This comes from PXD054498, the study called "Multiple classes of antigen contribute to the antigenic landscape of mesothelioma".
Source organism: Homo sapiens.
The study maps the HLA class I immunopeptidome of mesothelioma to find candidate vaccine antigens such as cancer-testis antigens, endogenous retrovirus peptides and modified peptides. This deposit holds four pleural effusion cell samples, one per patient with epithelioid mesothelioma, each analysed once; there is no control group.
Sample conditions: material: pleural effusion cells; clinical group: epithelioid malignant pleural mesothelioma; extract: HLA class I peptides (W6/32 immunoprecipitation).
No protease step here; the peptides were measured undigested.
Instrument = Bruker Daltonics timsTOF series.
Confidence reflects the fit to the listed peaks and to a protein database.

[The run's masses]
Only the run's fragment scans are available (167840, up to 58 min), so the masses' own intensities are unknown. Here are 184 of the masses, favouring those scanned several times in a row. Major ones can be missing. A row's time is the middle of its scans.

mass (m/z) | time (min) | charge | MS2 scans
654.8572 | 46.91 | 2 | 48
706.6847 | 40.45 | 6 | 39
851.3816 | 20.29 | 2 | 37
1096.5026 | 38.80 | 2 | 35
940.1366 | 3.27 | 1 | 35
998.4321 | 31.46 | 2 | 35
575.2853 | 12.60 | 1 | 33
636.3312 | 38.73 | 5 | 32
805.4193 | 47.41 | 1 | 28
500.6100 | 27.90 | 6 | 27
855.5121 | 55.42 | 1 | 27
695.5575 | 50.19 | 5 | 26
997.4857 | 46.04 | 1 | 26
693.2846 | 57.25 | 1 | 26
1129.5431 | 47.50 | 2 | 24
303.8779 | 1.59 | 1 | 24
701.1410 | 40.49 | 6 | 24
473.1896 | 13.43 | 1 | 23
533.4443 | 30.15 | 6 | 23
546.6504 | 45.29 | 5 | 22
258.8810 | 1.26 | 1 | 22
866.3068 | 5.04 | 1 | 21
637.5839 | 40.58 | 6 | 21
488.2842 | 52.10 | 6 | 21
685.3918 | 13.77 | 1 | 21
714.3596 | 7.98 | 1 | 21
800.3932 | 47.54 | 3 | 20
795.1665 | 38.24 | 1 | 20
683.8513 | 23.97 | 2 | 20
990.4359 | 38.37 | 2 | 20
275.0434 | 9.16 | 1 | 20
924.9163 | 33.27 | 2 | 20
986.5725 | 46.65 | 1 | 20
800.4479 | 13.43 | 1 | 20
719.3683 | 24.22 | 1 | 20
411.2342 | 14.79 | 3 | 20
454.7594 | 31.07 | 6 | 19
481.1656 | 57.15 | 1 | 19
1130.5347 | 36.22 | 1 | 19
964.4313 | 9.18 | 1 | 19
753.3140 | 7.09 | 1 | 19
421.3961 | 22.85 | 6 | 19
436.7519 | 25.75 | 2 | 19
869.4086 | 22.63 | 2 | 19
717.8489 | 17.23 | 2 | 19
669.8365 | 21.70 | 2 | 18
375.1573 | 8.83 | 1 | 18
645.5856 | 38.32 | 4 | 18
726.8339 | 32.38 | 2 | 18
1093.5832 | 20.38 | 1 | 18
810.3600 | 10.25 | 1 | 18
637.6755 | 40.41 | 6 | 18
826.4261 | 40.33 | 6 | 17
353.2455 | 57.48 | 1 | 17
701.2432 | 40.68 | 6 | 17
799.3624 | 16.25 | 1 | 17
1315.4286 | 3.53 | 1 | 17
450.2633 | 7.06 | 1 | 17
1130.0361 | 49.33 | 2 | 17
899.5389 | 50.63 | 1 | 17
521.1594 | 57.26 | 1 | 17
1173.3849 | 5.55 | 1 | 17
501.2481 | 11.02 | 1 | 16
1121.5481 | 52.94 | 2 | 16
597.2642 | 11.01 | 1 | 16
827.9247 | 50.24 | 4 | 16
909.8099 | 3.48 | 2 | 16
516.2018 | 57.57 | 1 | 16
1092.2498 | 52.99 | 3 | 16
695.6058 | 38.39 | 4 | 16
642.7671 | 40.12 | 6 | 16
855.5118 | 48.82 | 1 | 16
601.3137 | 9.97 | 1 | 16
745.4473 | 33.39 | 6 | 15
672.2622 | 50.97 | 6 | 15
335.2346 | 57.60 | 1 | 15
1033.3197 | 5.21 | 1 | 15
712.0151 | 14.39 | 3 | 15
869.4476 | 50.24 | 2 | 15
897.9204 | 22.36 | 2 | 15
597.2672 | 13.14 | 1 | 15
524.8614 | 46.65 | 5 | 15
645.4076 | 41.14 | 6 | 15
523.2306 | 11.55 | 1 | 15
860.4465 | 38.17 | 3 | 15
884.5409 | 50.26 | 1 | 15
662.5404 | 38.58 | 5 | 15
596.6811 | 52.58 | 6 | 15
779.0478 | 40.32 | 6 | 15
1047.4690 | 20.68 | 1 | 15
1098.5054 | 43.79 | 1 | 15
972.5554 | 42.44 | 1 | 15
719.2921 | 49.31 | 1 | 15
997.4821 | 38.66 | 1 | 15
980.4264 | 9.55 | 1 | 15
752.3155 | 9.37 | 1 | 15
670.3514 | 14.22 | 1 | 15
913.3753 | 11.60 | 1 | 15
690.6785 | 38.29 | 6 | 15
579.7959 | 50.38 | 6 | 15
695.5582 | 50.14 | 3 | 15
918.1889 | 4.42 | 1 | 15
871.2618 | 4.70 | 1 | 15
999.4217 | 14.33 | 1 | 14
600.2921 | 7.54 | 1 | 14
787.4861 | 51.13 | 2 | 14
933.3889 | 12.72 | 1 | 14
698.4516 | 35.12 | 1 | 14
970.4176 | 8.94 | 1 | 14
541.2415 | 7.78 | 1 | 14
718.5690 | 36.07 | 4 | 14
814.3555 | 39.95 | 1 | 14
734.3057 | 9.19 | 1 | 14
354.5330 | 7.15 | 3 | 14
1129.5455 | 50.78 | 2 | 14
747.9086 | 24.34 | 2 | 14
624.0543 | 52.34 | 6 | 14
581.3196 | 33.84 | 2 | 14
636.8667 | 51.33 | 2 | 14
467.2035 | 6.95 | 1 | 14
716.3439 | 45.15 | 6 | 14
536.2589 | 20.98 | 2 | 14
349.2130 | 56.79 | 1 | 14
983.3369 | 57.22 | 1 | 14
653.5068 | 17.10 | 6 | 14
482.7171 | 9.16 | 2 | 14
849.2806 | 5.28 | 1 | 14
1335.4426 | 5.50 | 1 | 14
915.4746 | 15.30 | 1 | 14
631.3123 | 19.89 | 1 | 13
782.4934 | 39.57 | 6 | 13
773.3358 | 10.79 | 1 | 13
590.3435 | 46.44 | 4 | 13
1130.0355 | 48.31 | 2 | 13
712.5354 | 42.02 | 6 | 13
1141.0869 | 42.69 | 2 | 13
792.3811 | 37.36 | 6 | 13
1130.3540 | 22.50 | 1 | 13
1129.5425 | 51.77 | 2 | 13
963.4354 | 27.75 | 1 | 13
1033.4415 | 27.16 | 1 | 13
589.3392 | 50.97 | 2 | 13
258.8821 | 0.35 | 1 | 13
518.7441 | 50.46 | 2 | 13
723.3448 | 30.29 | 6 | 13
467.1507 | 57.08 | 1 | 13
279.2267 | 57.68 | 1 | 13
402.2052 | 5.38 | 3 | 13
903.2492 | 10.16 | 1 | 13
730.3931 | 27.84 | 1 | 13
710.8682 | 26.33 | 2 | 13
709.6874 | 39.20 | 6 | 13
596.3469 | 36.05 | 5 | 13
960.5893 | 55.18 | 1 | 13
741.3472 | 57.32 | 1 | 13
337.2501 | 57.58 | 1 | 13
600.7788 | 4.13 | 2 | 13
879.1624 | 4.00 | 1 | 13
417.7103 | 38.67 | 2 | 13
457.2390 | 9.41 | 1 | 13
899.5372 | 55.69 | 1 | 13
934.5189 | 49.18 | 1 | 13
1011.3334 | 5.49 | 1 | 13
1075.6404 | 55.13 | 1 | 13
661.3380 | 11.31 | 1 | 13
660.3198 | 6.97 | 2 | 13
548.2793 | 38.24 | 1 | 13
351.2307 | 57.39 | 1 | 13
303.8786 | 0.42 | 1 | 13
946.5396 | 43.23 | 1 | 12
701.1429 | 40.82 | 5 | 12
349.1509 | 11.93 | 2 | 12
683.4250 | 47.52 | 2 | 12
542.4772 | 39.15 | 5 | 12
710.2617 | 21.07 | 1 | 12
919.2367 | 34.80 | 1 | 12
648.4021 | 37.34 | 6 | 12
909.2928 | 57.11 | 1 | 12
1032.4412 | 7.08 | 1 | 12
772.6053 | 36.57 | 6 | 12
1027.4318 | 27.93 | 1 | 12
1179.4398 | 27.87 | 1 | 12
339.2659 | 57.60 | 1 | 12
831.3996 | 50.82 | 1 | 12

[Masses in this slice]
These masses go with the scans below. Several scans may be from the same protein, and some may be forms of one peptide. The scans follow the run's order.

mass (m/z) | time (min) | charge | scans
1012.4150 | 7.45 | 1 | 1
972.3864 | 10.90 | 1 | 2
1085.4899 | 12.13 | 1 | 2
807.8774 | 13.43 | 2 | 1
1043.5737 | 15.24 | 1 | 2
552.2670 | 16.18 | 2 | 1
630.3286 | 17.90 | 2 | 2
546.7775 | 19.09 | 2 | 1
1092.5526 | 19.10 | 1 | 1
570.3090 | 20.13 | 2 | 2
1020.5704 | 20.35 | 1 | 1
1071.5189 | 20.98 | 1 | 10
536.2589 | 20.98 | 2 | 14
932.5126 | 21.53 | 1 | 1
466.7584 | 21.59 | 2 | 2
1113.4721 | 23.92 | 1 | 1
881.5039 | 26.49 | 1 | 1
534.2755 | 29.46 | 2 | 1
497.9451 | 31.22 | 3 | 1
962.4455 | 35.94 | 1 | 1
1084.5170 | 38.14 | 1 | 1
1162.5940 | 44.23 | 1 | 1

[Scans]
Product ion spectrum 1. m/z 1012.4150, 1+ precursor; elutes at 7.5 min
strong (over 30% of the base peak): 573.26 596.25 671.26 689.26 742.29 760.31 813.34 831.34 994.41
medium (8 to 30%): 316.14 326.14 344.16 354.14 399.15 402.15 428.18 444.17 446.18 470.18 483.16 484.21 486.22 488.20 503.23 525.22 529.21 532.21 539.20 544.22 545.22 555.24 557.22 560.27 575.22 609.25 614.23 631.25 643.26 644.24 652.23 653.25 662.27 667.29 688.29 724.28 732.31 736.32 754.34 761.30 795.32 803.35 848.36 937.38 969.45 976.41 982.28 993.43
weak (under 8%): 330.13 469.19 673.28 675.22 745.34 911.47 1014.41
Peak identities: 525.22 = y6, 596.25 = y7 +A, 667.29 = y8 +A, 754.34 = y9 +S, 488.20 = b5, 575.22 = b6 +S, 689.26 = b8 +GG, 760.31 = b9 +A, 831.34 = b10 +A, 736.32 = y9-H2O, 470.18 = b5-H2O, 557.22 = b6-H2O, 614.23 = b7-H2O, 671.26 = b8-H2O, 742.29 = b9-H2O, 813.34 = b10-H2O, 732.31 = a9, 803.35 = a10, 994.41 = precursor-H2O, 761.30 = b9 isotope
Candidate sequences:
  EESAASGGAAY	0.99

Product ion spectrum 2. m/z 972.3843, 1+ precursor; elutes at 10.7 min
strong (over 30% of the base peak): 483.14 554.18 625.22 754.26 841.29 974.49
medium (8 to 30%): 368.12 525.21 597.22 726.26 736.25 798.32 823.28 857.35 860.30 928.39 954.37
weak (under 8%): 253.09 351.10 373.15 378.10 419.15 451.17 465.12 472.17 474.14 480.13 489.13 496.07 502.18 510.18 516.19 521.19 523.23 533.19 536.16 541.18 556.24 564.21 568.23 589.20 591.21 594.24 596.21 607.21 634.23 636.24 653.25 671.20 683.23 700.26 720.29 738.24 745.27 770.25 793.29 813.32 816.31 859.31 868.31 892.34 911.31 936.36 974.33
Peak identities: 720.29 = y7, 857.35 = y8 +H, 253.09 = b2 +DH, 368.12 = b3 +D, 483.14 = b4 +D, 554.18 = b5 +A, 625.22 = b6 +A, 754.26 = b7 +E, 841.29 = b8 +S, 465.12 = b4-H2O, 536.16 = b5-H2O, 607.21 = b6-H2O, 736.25 = b7-H2O, 823.28 = b8-H2O, 597.22 = a6, 726.26 = a7, 954.37 = precursor-H2O
Candidate sequences:
  DHDDAAESL	0.99

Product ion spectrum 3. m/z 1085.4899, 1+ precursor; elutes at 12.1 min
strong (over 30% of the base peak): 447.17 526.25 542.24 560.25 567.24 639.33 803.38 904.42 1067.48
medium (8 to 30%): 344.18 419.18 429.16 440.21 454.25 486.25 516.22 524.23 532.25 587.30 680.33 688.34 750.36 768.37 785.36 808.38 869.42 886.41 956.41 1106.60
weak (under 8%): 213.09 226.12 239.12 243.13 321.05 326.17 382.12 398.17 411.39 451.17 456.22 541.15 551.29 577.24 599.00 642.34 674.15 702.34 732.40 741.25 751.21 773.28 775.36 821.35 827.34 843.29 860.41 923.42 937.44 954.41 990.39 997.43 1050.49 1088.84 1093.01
Peak identities: 526.25 = y4, 639.33 = y5 +L, 768.37 = y6 +E, 869.42 = y7 +T, 447.17 = b4, 560.25 = b5 +L, 688.34 = b6 +K, 803.38 = b7 +D, 904.42 = b8 +T, 750.36 = y6-H2O, 429.16 = b4-H2O, 542.24 = b5-H2O, 785.36 = b7-H2O, 886.41 = b8-H2O, 419.18 = a4, 1067.48 = precursor-H2O, 243.13 = int. EL, 326.17 = int. TEL-H2O, 344.18 = int. TEL, 486.25 = int. ELKD
Candidate sequences:
  SETELKDTY	0.99

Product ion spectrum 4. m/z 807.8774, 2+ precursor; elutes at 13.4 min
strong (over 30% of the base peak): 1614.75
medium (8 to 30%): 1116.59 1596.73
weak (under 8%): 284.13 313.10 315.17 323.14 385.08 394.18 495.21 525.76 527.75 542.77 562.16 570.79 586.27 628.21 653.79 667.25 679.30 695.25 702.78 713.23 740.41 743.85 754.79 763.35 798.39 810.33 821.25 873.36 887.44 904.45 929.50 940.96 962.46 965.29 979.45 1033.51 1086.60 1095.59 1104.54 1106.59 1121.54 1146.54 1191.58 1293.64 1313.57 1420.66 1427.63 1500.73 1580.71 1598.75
Peak identities: no assignments
Candidate sequences: not identified

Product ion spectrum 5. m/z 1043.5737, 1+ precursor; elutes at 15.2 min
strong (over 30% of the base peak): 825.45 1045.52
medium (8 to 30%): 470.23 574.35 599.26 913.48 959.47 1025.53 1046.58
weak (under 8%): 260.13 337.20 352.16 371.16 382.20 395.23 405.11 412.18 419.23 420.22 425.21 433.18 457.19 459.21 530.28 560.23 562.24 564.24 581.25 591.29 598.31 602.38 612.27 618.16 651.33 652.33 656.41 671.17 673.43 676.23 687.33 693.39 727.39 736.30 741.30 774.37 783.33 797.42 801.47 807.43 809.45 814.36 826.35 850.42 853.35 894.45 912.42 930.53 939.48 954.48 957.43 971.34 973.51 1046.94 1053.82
Peak identities: 574.35 = y5, 801.47 = y7 +QV, 371.16 = b3 +NQQ, 470.23 = b4 +V, 825.45 = b7 +QKV, 807.43 = b7-H2O
Candidate sequences:
  NQQVQKVSL	0.99

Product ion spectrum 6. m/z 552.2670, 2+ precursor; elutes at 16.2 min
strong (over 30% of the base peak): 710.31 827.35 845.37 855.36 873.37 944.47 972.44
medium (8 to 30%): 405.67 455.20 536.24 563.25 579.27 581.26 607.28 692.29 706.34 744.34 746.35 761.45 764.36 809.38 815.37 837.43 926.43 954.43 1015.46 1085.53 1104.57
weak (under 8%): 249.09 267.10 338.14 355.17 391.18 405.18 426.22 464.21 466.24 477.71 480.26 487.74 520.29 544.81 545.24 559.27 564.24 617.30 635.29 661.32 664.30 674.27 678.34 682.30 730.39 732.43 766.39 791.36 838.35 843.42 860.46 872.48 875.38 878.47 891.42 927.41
Peak identities: 766.39 = y6, 837.43 = y7 +A, 487.74 = y8^2+ +H, 267.10 = b2 +EH, 338.14 = b3 +A, 466.24 = b4 +K, 581.26 = b5 +D, 710.31 = b6 +E, 873.37 = b7 +Y, 972.44 = b8 +V, 249.09 = b2-H2O, 563.25 = b5-H2O, 564.24 = b5-NH3, 692.29 = b6-H2O, 855.36 = b7-H2O, 954.43 = b8-H2O, 477.71 = b8-H2O^2+, 682.30 = a6, 845.37 = a7
Candidate sequences:
  EHAKDEYVL	0.99

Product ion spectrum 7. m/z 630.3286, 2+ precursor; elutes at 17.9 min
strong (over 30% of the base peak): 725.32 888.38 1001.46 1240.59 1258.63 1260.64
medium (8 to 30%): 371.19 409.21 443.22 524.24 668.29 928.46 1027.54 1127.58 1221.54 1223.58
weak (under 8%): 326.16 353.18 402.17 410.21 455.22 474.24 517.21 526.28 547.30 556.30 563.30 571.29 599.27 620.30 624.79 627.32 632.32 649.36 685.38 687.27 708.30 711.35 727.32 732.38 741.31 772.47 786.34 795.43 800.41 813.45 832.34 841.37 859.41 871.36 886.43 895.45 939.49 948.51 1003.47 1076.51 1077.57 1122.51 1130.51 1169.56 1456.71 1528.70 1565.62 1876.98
Peak identities: no assignments
Candidate sequences: unassigned
Seems to contain ions of: QEIYGGSDSRF (2+), giving 371.19 = b3, 409.21 = y3, 524.24 = y4, 668.29 = y6, 725.32 = y7, 888.38 = y8, 1001.46 = y9, 1130.51 = y10

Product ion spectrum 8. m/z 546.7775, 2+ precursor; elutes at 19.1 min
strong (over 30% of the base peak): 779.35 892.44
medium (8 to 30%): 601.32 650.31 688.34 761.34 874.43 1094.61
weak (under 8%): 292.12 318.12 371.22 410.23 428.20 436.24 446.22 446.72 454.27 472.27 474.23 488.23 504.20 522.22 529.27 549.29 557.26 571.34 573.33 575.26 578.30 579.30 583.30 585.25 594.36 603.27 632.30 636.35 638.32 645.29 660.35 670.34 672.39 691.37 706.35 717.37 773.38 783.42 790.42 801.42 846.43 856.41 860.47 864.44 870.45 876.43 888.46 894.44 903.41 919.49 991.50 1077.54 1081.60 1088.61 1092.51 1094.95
Peak identities: 292.12 = y2 +SW, 522.22 = y4 +TE, 650.31 = y5 +K, 779.35 = y6 +E, 892.44 = y7 +I, 446.72 = y7^2+, 991.50 = y8 +V, 571.34 = b5, 672.39 = b6 +T, 801.42 = b7 +E, 888.46 = b8 +S, 504.20 = y4-H2O, 632.30 = y5-H2O, 761.34 = y6-H2O, 874.43 = y7-H2O, 783.42 = b7-H2O, 870.45 = b8-H2O, 860.47 = a8, 318.12 = int. TES, 371.22 = int. IEK, 446.22 = int. KTES, 472.27 = int. IEKT, 488.23 = int. EKTE
Candidate sequences:
  TVIEKTESW	0.99

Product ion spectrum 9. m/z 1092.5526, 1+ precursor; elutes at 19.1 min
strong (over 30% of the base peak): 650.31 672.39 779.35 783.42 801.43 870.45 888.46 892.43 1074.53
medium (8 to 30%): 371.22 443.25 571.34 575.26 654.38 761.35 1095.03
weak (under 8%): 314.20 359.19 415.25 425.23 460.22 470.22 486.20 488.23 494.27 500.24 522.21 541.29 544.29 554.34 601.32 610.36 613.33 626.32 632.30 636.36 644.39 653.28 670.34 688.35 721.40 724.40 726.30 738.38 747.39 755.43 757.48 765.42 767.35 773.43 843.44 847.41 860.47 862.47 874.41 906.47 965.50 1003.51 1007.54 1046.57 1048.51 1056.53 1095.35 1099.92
The same neutral mass as scan 8, in a different charge state and at about the same time. Recurring here: scan 8's b5, b6, b7, b8, y4, y5, y6 and y7.
Peak identities: 522.21 = y4, 650.31 = y5 +K, 779.35 = y6 +E, 892.43 = y7 +I, 314.20 = b3 +TVI, 443.25 = b4 +E, 571.34 = b5 +K, 672.39 = b6 +T, 801.43 = b7 +E, 888.46 = b8 +S, 632.30 = y5-H2O, 761.35 = y6-H2O, 654.38 = b6-H2O, 783.42 = b7-H2O, 870.45 = b8-H2O, 415.25 = a4, 644.39 = a6, 773.43 = a7, 860.47 = a8, 1074.53 = precursor-H2O, 359.19 = int. EKT, 371.22 = int. IEK, 488.23 = int. EKTE
Candidate sequences:
  TVIEKTESW	0.99

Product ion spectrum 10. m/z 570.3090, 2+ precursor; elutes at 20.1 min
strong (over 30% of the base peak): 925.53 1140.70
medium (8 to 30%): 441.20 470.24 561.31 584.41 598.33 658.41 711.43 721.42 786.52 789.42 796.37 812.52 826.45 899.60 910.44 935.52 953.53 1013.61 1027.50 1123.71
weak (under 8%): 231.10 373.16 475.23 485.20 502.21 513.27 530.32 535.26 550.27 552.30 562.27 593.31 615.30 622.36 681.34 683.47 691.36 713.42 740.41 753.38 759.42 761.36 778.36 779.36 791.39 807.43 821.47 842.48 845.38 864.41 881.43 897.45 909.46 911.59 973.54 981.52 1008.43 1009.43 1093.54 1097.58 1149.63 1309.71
Peak identities: 470.24 = y3 +HKW, 598.33 = y4 +K, 711.43 = y5 +L, 826.45 = y6 +D, 925.53 = y7 +V, 807.43 = b7, 935.52 = b8 +K, 789.42 = b7-H2O, 561.31 = precursor-H2O^2+
Candidate sequences:
  DVVDLKHKW	0.99
Likely interfering peptide: TEIDEKEYI (2+), giving 552.30 = y4, 681.34 = y5, 796.37 = y6, 845.38 = b7, 909.46 = y7, 1008.43 = b8

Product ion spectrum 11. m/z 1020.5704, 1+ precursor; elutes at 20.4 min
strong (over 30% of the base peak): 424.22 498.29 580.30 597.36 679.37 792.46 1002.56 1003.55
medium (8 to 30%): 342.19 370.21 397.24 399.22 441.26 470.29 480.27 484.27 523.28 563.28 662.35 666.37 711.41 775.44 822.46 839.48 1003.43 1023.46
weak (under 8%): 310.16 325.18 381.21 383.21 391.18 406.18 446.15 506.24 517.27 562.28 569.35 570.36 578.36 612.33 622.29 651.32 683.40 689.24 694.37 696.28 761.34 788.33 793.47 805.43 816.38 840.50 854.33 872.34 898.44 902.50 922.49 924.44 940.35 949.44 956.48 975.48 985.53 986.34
Peak identities: 424.22 = y3 +NKY, 523.28 = y4 +V, 580.30 = y5 +G, 679.37 = y6 +V, 792.46 = y7 +I, 342.19 = b3 +EVI, 441.26 = b4 +V, 498.29 = b5 +G, 597.36 = b6 +V, 711.41 = b7 +N, 839.48 = b8 +K, 506.24 = y4-NH3, 563.28 = y5-NH3, 662.35 = y6-NH3, 775.44 = y7-NH3, 480.27 = b5-H2O, 694.37 = b7-NH3, 822.46 = b8-NH3, 470.29 = a5, 569.35 = a6, 683.40 = a7, 1002.56 = precursor-H2O, 1003.55 = precursor-NH3, 370.21 = int. VGVN, 570.36 = a6 isotope, 793.47 = y7 isotope, 840.50 = b8 isotope
Candidate sequences:
  EVIVGVNKY	0.99

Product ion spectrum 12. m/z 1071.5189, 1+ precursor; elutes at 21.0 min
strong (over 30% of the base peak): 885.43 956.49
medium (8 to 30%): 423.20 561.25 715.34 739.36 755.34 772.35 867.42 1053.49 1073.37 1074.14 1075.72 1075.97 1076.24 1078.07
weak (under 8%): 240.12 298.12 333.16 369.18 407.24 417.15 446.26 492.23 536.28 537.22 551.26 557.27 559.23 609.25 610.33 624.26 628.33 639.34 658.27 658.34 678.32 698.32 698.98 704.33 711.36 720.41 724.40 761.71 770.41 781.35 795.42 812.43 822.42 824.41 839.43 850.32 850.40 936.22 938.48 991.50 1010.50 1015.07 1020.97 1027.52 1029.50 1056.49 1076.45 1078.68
Peak identities: 333.16 = y2 +QW, 715.34 = y5 +PRE, 772.35 = y6 +G, 885.43 = y7 +I, 956.49 = y8 +A, 610.33 = b6, 739.36 = b7 +E, 867.42 = b8 +Q, 698.32 = y5-NH3, 755.34 = y6-NH3, 938.48 = y8-H2O, 850.40 = b8-NH3, 711.36 = a7, 839.43 = a8, 1053.49 = precursor-H2O
Candidate sequences:
  DAIGPREQW	0.99

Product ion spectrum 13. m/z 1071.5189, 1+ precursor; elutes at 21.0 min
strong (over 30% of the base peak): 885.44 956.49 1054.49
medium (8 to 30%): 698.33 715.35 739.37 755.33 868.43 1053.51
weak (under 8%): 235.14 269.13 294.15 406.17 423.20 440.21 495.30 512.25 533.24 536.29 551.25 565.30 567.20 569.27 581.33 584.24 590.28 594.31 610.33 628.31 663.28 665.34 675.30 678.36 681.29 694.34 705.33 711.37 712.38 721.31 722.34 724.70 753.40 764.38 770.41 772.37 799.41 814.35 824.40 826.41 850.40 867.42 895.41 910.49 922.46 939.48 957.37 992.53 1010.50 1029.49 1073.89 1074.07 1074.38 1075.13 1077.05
Same precursor as scan 12 and at about the same time. Recurring here: scan 12's b6, b7, b8, y5, y7 and y8.
Peak identities: 715.35 = y5, 772.37 = y6 +G, 885.44 = y7 +I, 956.49 = y8 +A, 610.33 = b6, 739.37 = b7 +E, 867.42 = b8 +Q, 698.33 = y5-NH3, 755.33 = y6-NH3, 868.43 = y7-NH3, 939.48 = y8-NH3, 722.34 = b7-NH3, 850.40 = b8-NH3, 711.37 = a7, 1053.51 = precursor-H2O, 1054.49 = precursor-NH3, 712.38 = a7 isotope
Candidate sequences:
  DAIGPREQW	0.99

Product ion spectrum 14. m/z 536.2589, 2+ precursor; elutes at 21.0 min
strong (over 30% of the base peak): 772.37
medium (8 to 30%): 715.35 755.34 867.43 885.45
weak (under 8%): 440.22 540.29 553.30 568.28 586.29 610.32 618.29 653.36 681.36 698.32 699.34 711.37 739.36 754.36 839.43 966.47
The same neutral mass as scan 12, at another charge and at about the same time. Shared peaks include scan 12's b6, b7, b8, y5 and y7.
Peak identities: 618.29 = y4, 715.35 = y5 +P, 772.37 = y6 +G, 885.45 = y7 +I, 610.32 = b6, 739.36 = b7 +E, 867.43 = b8 +Q, 698.32 = y5-NH3, 754.36 = y6-H2O, 755.34 = y6-NH3, 711.37 = a7, 839.43 = a8, 440.22 = int. GPRE, 699.34 = y5-NH3 isotope
Candidate sequences:
  DAIGPREQW	0.99

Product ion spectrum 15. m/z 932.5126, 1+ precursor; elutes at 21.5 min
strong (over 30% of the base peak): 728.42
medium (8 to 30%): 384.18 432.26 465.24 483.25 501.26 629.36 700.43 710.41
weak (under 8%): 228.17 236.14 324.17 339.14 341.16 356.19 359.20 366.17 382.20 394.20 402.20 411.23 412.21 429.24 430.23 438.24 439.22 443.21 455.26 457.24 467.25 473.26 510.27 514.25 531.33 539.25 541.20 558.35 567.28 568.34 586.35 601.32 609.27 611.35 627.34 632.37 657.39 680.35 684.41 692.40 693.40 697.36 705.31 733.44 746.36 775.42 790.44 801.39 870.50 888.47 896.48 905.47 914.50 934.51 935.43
Peak identities: 432.26 = y3 +KVW, 531.33 = y4 +V, 632.37 = y5 +T, 733.44 = y6 +T, 790.44 = y7 +G, 402.20 = b5, 501.26 = b6 +V, 629.36 = b7 +K, 728.42 = b8 +V, 384.18 = b5-H2O, 483.25 = b6-H2O, 611.35 = b7-H2O, 710.41 = b8-H2O, 473.26 = a6, 700.43 = a8, 914.50 = precursor-H2O, 228.17 = int. VK
Candidate sequences:
  AAGTTVKVW	0.99

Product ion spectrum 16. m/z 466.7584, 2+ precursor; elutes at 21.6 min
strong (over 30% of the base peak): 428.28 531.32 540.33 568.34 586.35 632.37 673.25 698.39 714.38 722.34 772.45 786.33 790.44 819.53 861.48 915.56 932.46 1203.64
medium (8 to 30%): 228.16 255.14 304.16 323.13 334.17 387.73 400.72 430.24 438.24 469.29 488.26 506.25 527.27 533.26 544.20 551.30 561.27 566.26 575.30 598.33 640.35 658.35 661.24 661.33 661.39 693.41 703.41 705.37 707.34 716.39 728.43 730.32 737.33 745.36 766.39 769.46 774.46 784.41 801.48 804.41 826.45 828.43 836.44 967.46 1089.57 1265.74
Same neutral mass as scan 15, in a different charge state and at about the same time. The peaks in common include that scan's b8, y5 and y7.
Peak identities: 304.16 = y2 +VW, 531.32 = y4 +VK, 632.37 = y5 +T, 790.44 = y7 +GT, 861.48 = y8 +A, 728.43 = b8, 716.39 = y6-NH3, 772.45 = y7-H2O
Candidate sequences:
  AAGTTVKVW	0.99

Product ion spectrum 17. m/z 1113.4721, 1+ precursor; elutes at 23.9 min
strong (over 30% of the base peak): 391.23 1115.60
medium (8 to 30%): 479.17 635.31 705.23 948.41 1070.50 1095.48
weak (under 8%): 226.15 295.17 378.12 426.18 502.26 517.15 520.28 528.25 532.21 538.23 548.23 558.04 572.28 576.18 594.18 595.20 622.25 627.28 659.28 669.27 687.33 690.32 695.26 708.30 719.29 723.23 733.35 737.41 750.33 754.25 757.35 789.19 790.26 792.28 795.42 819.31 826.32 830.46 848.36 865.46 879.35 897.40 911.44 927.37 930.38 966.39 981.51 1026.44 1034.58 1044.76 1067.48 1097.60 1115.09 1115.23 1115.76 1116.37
Peak identities: 391.23 = y3 +PKF, 520.28 = y4 +E, 635.31 = y5 +D, 750.33 = y6 +D, 897.40 = y7 +F, 1026.44 = y8 +E, 479.17 = b4, 594.18 = b5 +D, 723.23 = b6 +E, 948.41 = b8 +PK, 502.26 = y4-H2O, 576.18 = b5-H2O, 705.23 = b6-H2O, 930.38 = b8-H2O, 1095.48 = precursor-H2O, 378.12 = int. FDD
Candidate sequences:
  SEFDDEPKF	0.99

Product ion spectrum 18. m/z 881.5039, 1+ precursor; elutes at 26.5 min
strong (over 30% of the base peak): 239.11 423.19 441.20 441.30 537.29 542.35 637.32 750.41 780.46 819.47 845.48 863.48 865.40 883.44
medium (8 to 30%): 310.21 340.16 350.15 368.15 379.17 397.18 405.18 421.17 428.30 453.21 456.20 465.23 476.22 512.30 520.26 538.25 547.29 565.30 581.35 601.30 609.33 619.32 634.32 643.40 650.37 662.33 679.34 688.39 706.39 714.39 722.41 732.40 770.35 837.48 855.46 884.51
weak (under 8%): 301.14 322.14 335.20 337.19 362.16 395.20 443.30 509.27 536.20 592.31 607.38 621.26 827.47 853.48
Peak identities: 441.30 = y4, 542.35 = y5 +T, 643.40 = y6 +T, 780.46 = y7 +H, 239.11 = b2 +TH, 340.16 = b3 +T, 441.20 = b4 +T, 538.25 = b5 +P, 637.32 = b6 +V, 750.41 = b7 +L, 423.19 = b4-H2O, 619.32 = b6-H2O, 732.40 = b7-H2O, 609.33 = a6, 722.41 = a7, 310.21 = int. PVL
Candidate sequences:
  THTTPVLL	0.99

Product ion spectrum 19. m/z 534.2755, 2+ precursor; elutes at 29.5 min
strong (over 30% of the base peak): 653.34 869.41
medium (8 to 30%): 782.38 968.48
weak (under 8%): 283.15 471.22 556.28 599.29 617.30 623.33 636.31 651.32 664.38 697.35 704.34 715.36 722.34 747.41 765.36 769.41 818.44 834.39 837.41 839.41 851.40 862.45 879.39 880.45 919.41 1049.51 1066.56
Peak identities: 556.28 = y4, 653.34 = y5 +P, 782.38 = y6 +E, 869.41 = y7 +S, 968.48 = y8 +V, 636.31 = y5-NH3, 851.40 = y7-H2O
Candidate sequences:
  VVSEPFRSF	0.99

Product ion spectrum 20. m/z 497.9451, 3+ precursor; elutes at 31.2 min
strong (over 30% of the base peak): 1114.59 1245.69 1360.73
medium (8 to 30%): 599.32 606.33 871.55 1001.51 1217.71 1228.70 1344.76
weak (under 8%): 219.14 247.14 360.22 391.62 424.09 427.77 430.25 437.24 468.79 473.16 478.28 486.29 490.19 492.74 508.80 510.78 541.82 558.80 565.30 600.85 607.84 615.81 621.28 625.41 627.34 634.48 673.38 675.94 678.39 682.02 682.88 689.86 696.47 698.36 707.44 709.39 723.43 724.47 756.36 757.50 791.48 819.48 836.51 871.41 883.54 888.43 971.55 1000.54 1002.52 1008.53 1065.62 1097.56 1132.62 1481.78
Peak identities: 621.28 = y5, 1132.62 = y9, 1344.76 = y11 +VI, 247.14 = b2 +FV, 360.22 = b3 +I, 757.50 = b6 +LRK, 871.55 = b7 +N, 541.82 = b9^2+ +PN, 1245.69 = b10 +Y, 1360.73 = b11 +D, 1001.51 = y8-H2O, 1114.59 = y9-H2O, 427.77 = b7-NH3^2+, 1065.62 = b9-NH3, 1228.70 = b10-NH3, 219.14 = a2, 1217.71 = a10, 490.19 = int. PNYD, 1002.52 = y8-H2O isotope
Candidate sequences:
  FVILRKNPNYDL	0.99

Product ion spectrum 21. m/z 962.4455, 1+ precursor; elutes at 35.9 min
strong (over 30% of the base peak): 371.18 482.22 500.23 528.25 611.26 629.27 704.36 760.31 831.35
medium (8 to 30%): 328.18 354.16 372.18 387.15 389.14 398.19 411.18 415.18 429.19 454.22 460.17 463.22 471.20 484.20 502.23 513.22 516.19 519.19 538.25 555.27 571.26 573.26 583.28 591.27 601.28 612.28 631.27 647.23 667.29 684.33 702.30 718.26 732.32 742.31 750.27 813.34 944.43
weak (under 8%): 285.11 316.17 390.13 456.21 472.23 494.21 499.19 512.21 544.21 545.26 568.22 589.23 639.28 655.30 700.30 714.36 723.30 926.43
Peak identities: 463.22 = y4, 591.27 = y6 +GA, 704.36 = y7 +I, 372.18 = b3 +EEI, 429.19 = b4 +G, 500.23 = b5 +A, 629.27 = b6 +E, 760.31 = b7 +M, 831.35 = b8 +A, 316.17 = y3-H2O, 573.26 = y6-H2O, 411.18 = b4-H2O, 482.22 = b5-H2O, 611.26 = b6-H2O, 742.31 = b7-H2O, 813.34 = b8-H2O, 472.23 = a5, 601.28 = a6, 732.32 = a7, 944.43 = precursor-H2O, 371.18 = int. EIGA, 389.14 = int. GAEM, 612.28 = b6-H2O isotope
Candidate sequences:
  EEIGAEMAL	0.99

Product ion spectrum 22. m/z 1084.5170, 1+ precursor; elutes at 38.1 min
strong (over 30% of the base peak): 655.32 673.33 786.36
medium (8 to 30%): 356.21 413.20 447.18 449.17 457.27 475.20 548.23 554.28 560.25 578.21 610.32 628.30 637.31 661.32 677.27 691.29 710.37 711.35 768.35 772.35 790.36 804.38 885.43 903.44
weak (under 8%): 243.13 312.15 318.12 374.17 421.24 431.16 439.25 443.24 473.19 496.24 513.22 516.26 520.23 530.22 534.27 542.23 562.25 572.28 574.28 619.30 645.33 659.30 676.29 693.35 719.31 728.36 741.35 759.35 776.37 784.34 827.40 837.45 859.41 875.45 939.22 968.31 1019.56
Peak identities: 513.22 = y4, 243.13 = b2 +EI, 356.21 = b3 +I, 457.27 = b4 +T, 572.28 = b5 +D, 673.33 = b6 +T, 804.38 = b7 +M, 903.44 = b8 +V, 439.25 = b4-H2O, 554.28 = b5-H2O, 655.32 = b6-H2O, 786.36 = b7-H2O, 885.43 = b8-H2O, 645.33 = a6, 776.37 = a7, 875.45 = a8, 318.12 = int. TDT, 443.24 = int. IITD, 449.17 = int. TDTM
Candidate sequences:
  EIITDTMVY	0.99

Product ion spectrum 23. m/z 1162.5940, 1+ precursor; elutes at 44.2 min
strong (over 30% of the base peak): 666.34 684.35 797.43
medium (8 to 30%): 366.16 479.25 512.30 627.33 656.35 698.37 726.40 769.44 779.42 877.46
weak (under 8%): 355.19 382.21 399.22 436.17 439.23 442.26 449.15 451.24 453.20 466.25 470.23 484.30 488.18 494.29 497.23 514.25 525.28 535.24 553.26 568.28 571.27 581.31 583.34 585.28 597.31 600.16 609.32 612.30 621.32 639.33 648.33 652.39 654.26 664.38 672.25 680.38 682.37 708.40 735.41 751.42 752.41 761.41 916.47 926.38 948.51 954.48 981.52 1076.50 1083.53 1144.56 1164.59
Peak identities: 366.16 = y3 +PSY, 479.25 = y4 +L, 877.46 = y8, 948.51 = y9 +A, 470.23 = b5, 571.27 = b6 +T, 684.35 = b7 +L, 797.43 = b8 +L, 981.52 = b10 +PS, 553.26 = b6-H2O, 666.34 = b7-H2O, 779.42 = b8-H2O, 656.35 = a7, 769.44 = a8, 1144.56 = precursor-H2O, 355.19 = int. VAPS, 399.22 = int. PSTL, 512.30 = int. PSTLL
Candidate sequences:
  DVAPSTLLPSY	0.99

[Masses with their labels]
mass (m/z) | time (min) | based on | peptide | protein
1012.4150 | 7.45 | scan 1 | EESAASGGAAY | THRAP3
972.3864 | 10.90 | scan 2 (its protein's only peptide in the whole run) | DHDDAAESL | FGFR1OP2 (rests on one peptide)
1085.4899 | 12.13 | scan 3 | SETELKDTY | PSMD2
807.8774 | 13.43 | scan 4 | unlabelled | -
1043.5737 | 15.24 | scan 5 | NQQVQKVSL | CORO7
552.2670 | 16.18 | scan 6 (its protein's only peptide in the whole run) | EHAKDEYVL | JAML (rests on one peptide)
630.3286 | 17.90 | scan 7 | unlabelled | -
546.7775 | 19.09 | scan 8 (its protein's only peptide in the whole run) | TVIEKTESW | MRPL21 (rests on one peptide)
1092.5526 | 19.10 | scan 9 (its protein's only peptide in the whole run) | TVIEKTESW | MRPL21 (rests on one peptide)
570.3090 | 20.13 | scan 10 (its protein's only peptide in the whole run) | DVVDLKHKW | TSNARE1 (rests on one peptide)
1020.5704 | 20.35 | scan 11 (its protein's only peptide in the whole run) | EVIVGVNKY | MMUT (rests on one peptide)
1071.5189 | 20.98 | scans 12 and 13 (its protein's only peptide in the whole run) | DAIGPREQW | FRG1 (rests on one peptide)
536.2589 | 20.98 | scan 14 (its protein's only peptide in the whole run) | DAIGPREQW | FRG1 (rests on one peptide)
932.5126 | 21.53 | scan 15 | AAGTTVKVW | CORO7
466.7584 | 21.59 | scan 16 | AAGTTVKVW | CORO7
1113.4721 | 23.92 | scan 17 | SEFDDEPKF | THRAP3
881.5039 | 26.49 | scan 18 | THTTPVLL | PSMD2
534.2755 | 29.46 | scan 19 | VVSEPFRSF | PSMD2
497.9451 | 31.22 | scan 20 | FVILRKNPNYDL | PSMD2
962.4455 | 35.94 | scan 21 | EEIGAEMAL | PSMD2
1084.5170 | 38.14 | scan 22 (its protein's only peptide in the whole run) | EIITDTMVY | PRKD3 (rests on one peptide)
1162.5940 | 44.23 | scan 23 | DVAPSTLLPSY | CORO7

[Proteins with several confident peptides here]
- Scans 1 and 17: 2 peptides of Thyroid hormone receptor-associated protein 3 (THRAP3, Q9Y2W1). These scans cover residues 334-344 and 444-452 of its 955 residues.
- Scans 3, 18, 19, 20 and 21: 5 peptides of 26S proteasome non-ATPase regulatory subunit 2 (PSMD2, Q13200). These scans cover residues 546-554, 582-590, 664-672, 867-874 and 897-908 of its 908 residues.
- Scans 5, 15, 16 and 23: 3 peptides of Coronin-7 (CORO7, P57737). These scans cover residues 145-153, 377-385 and 728-738 of its 925 residues.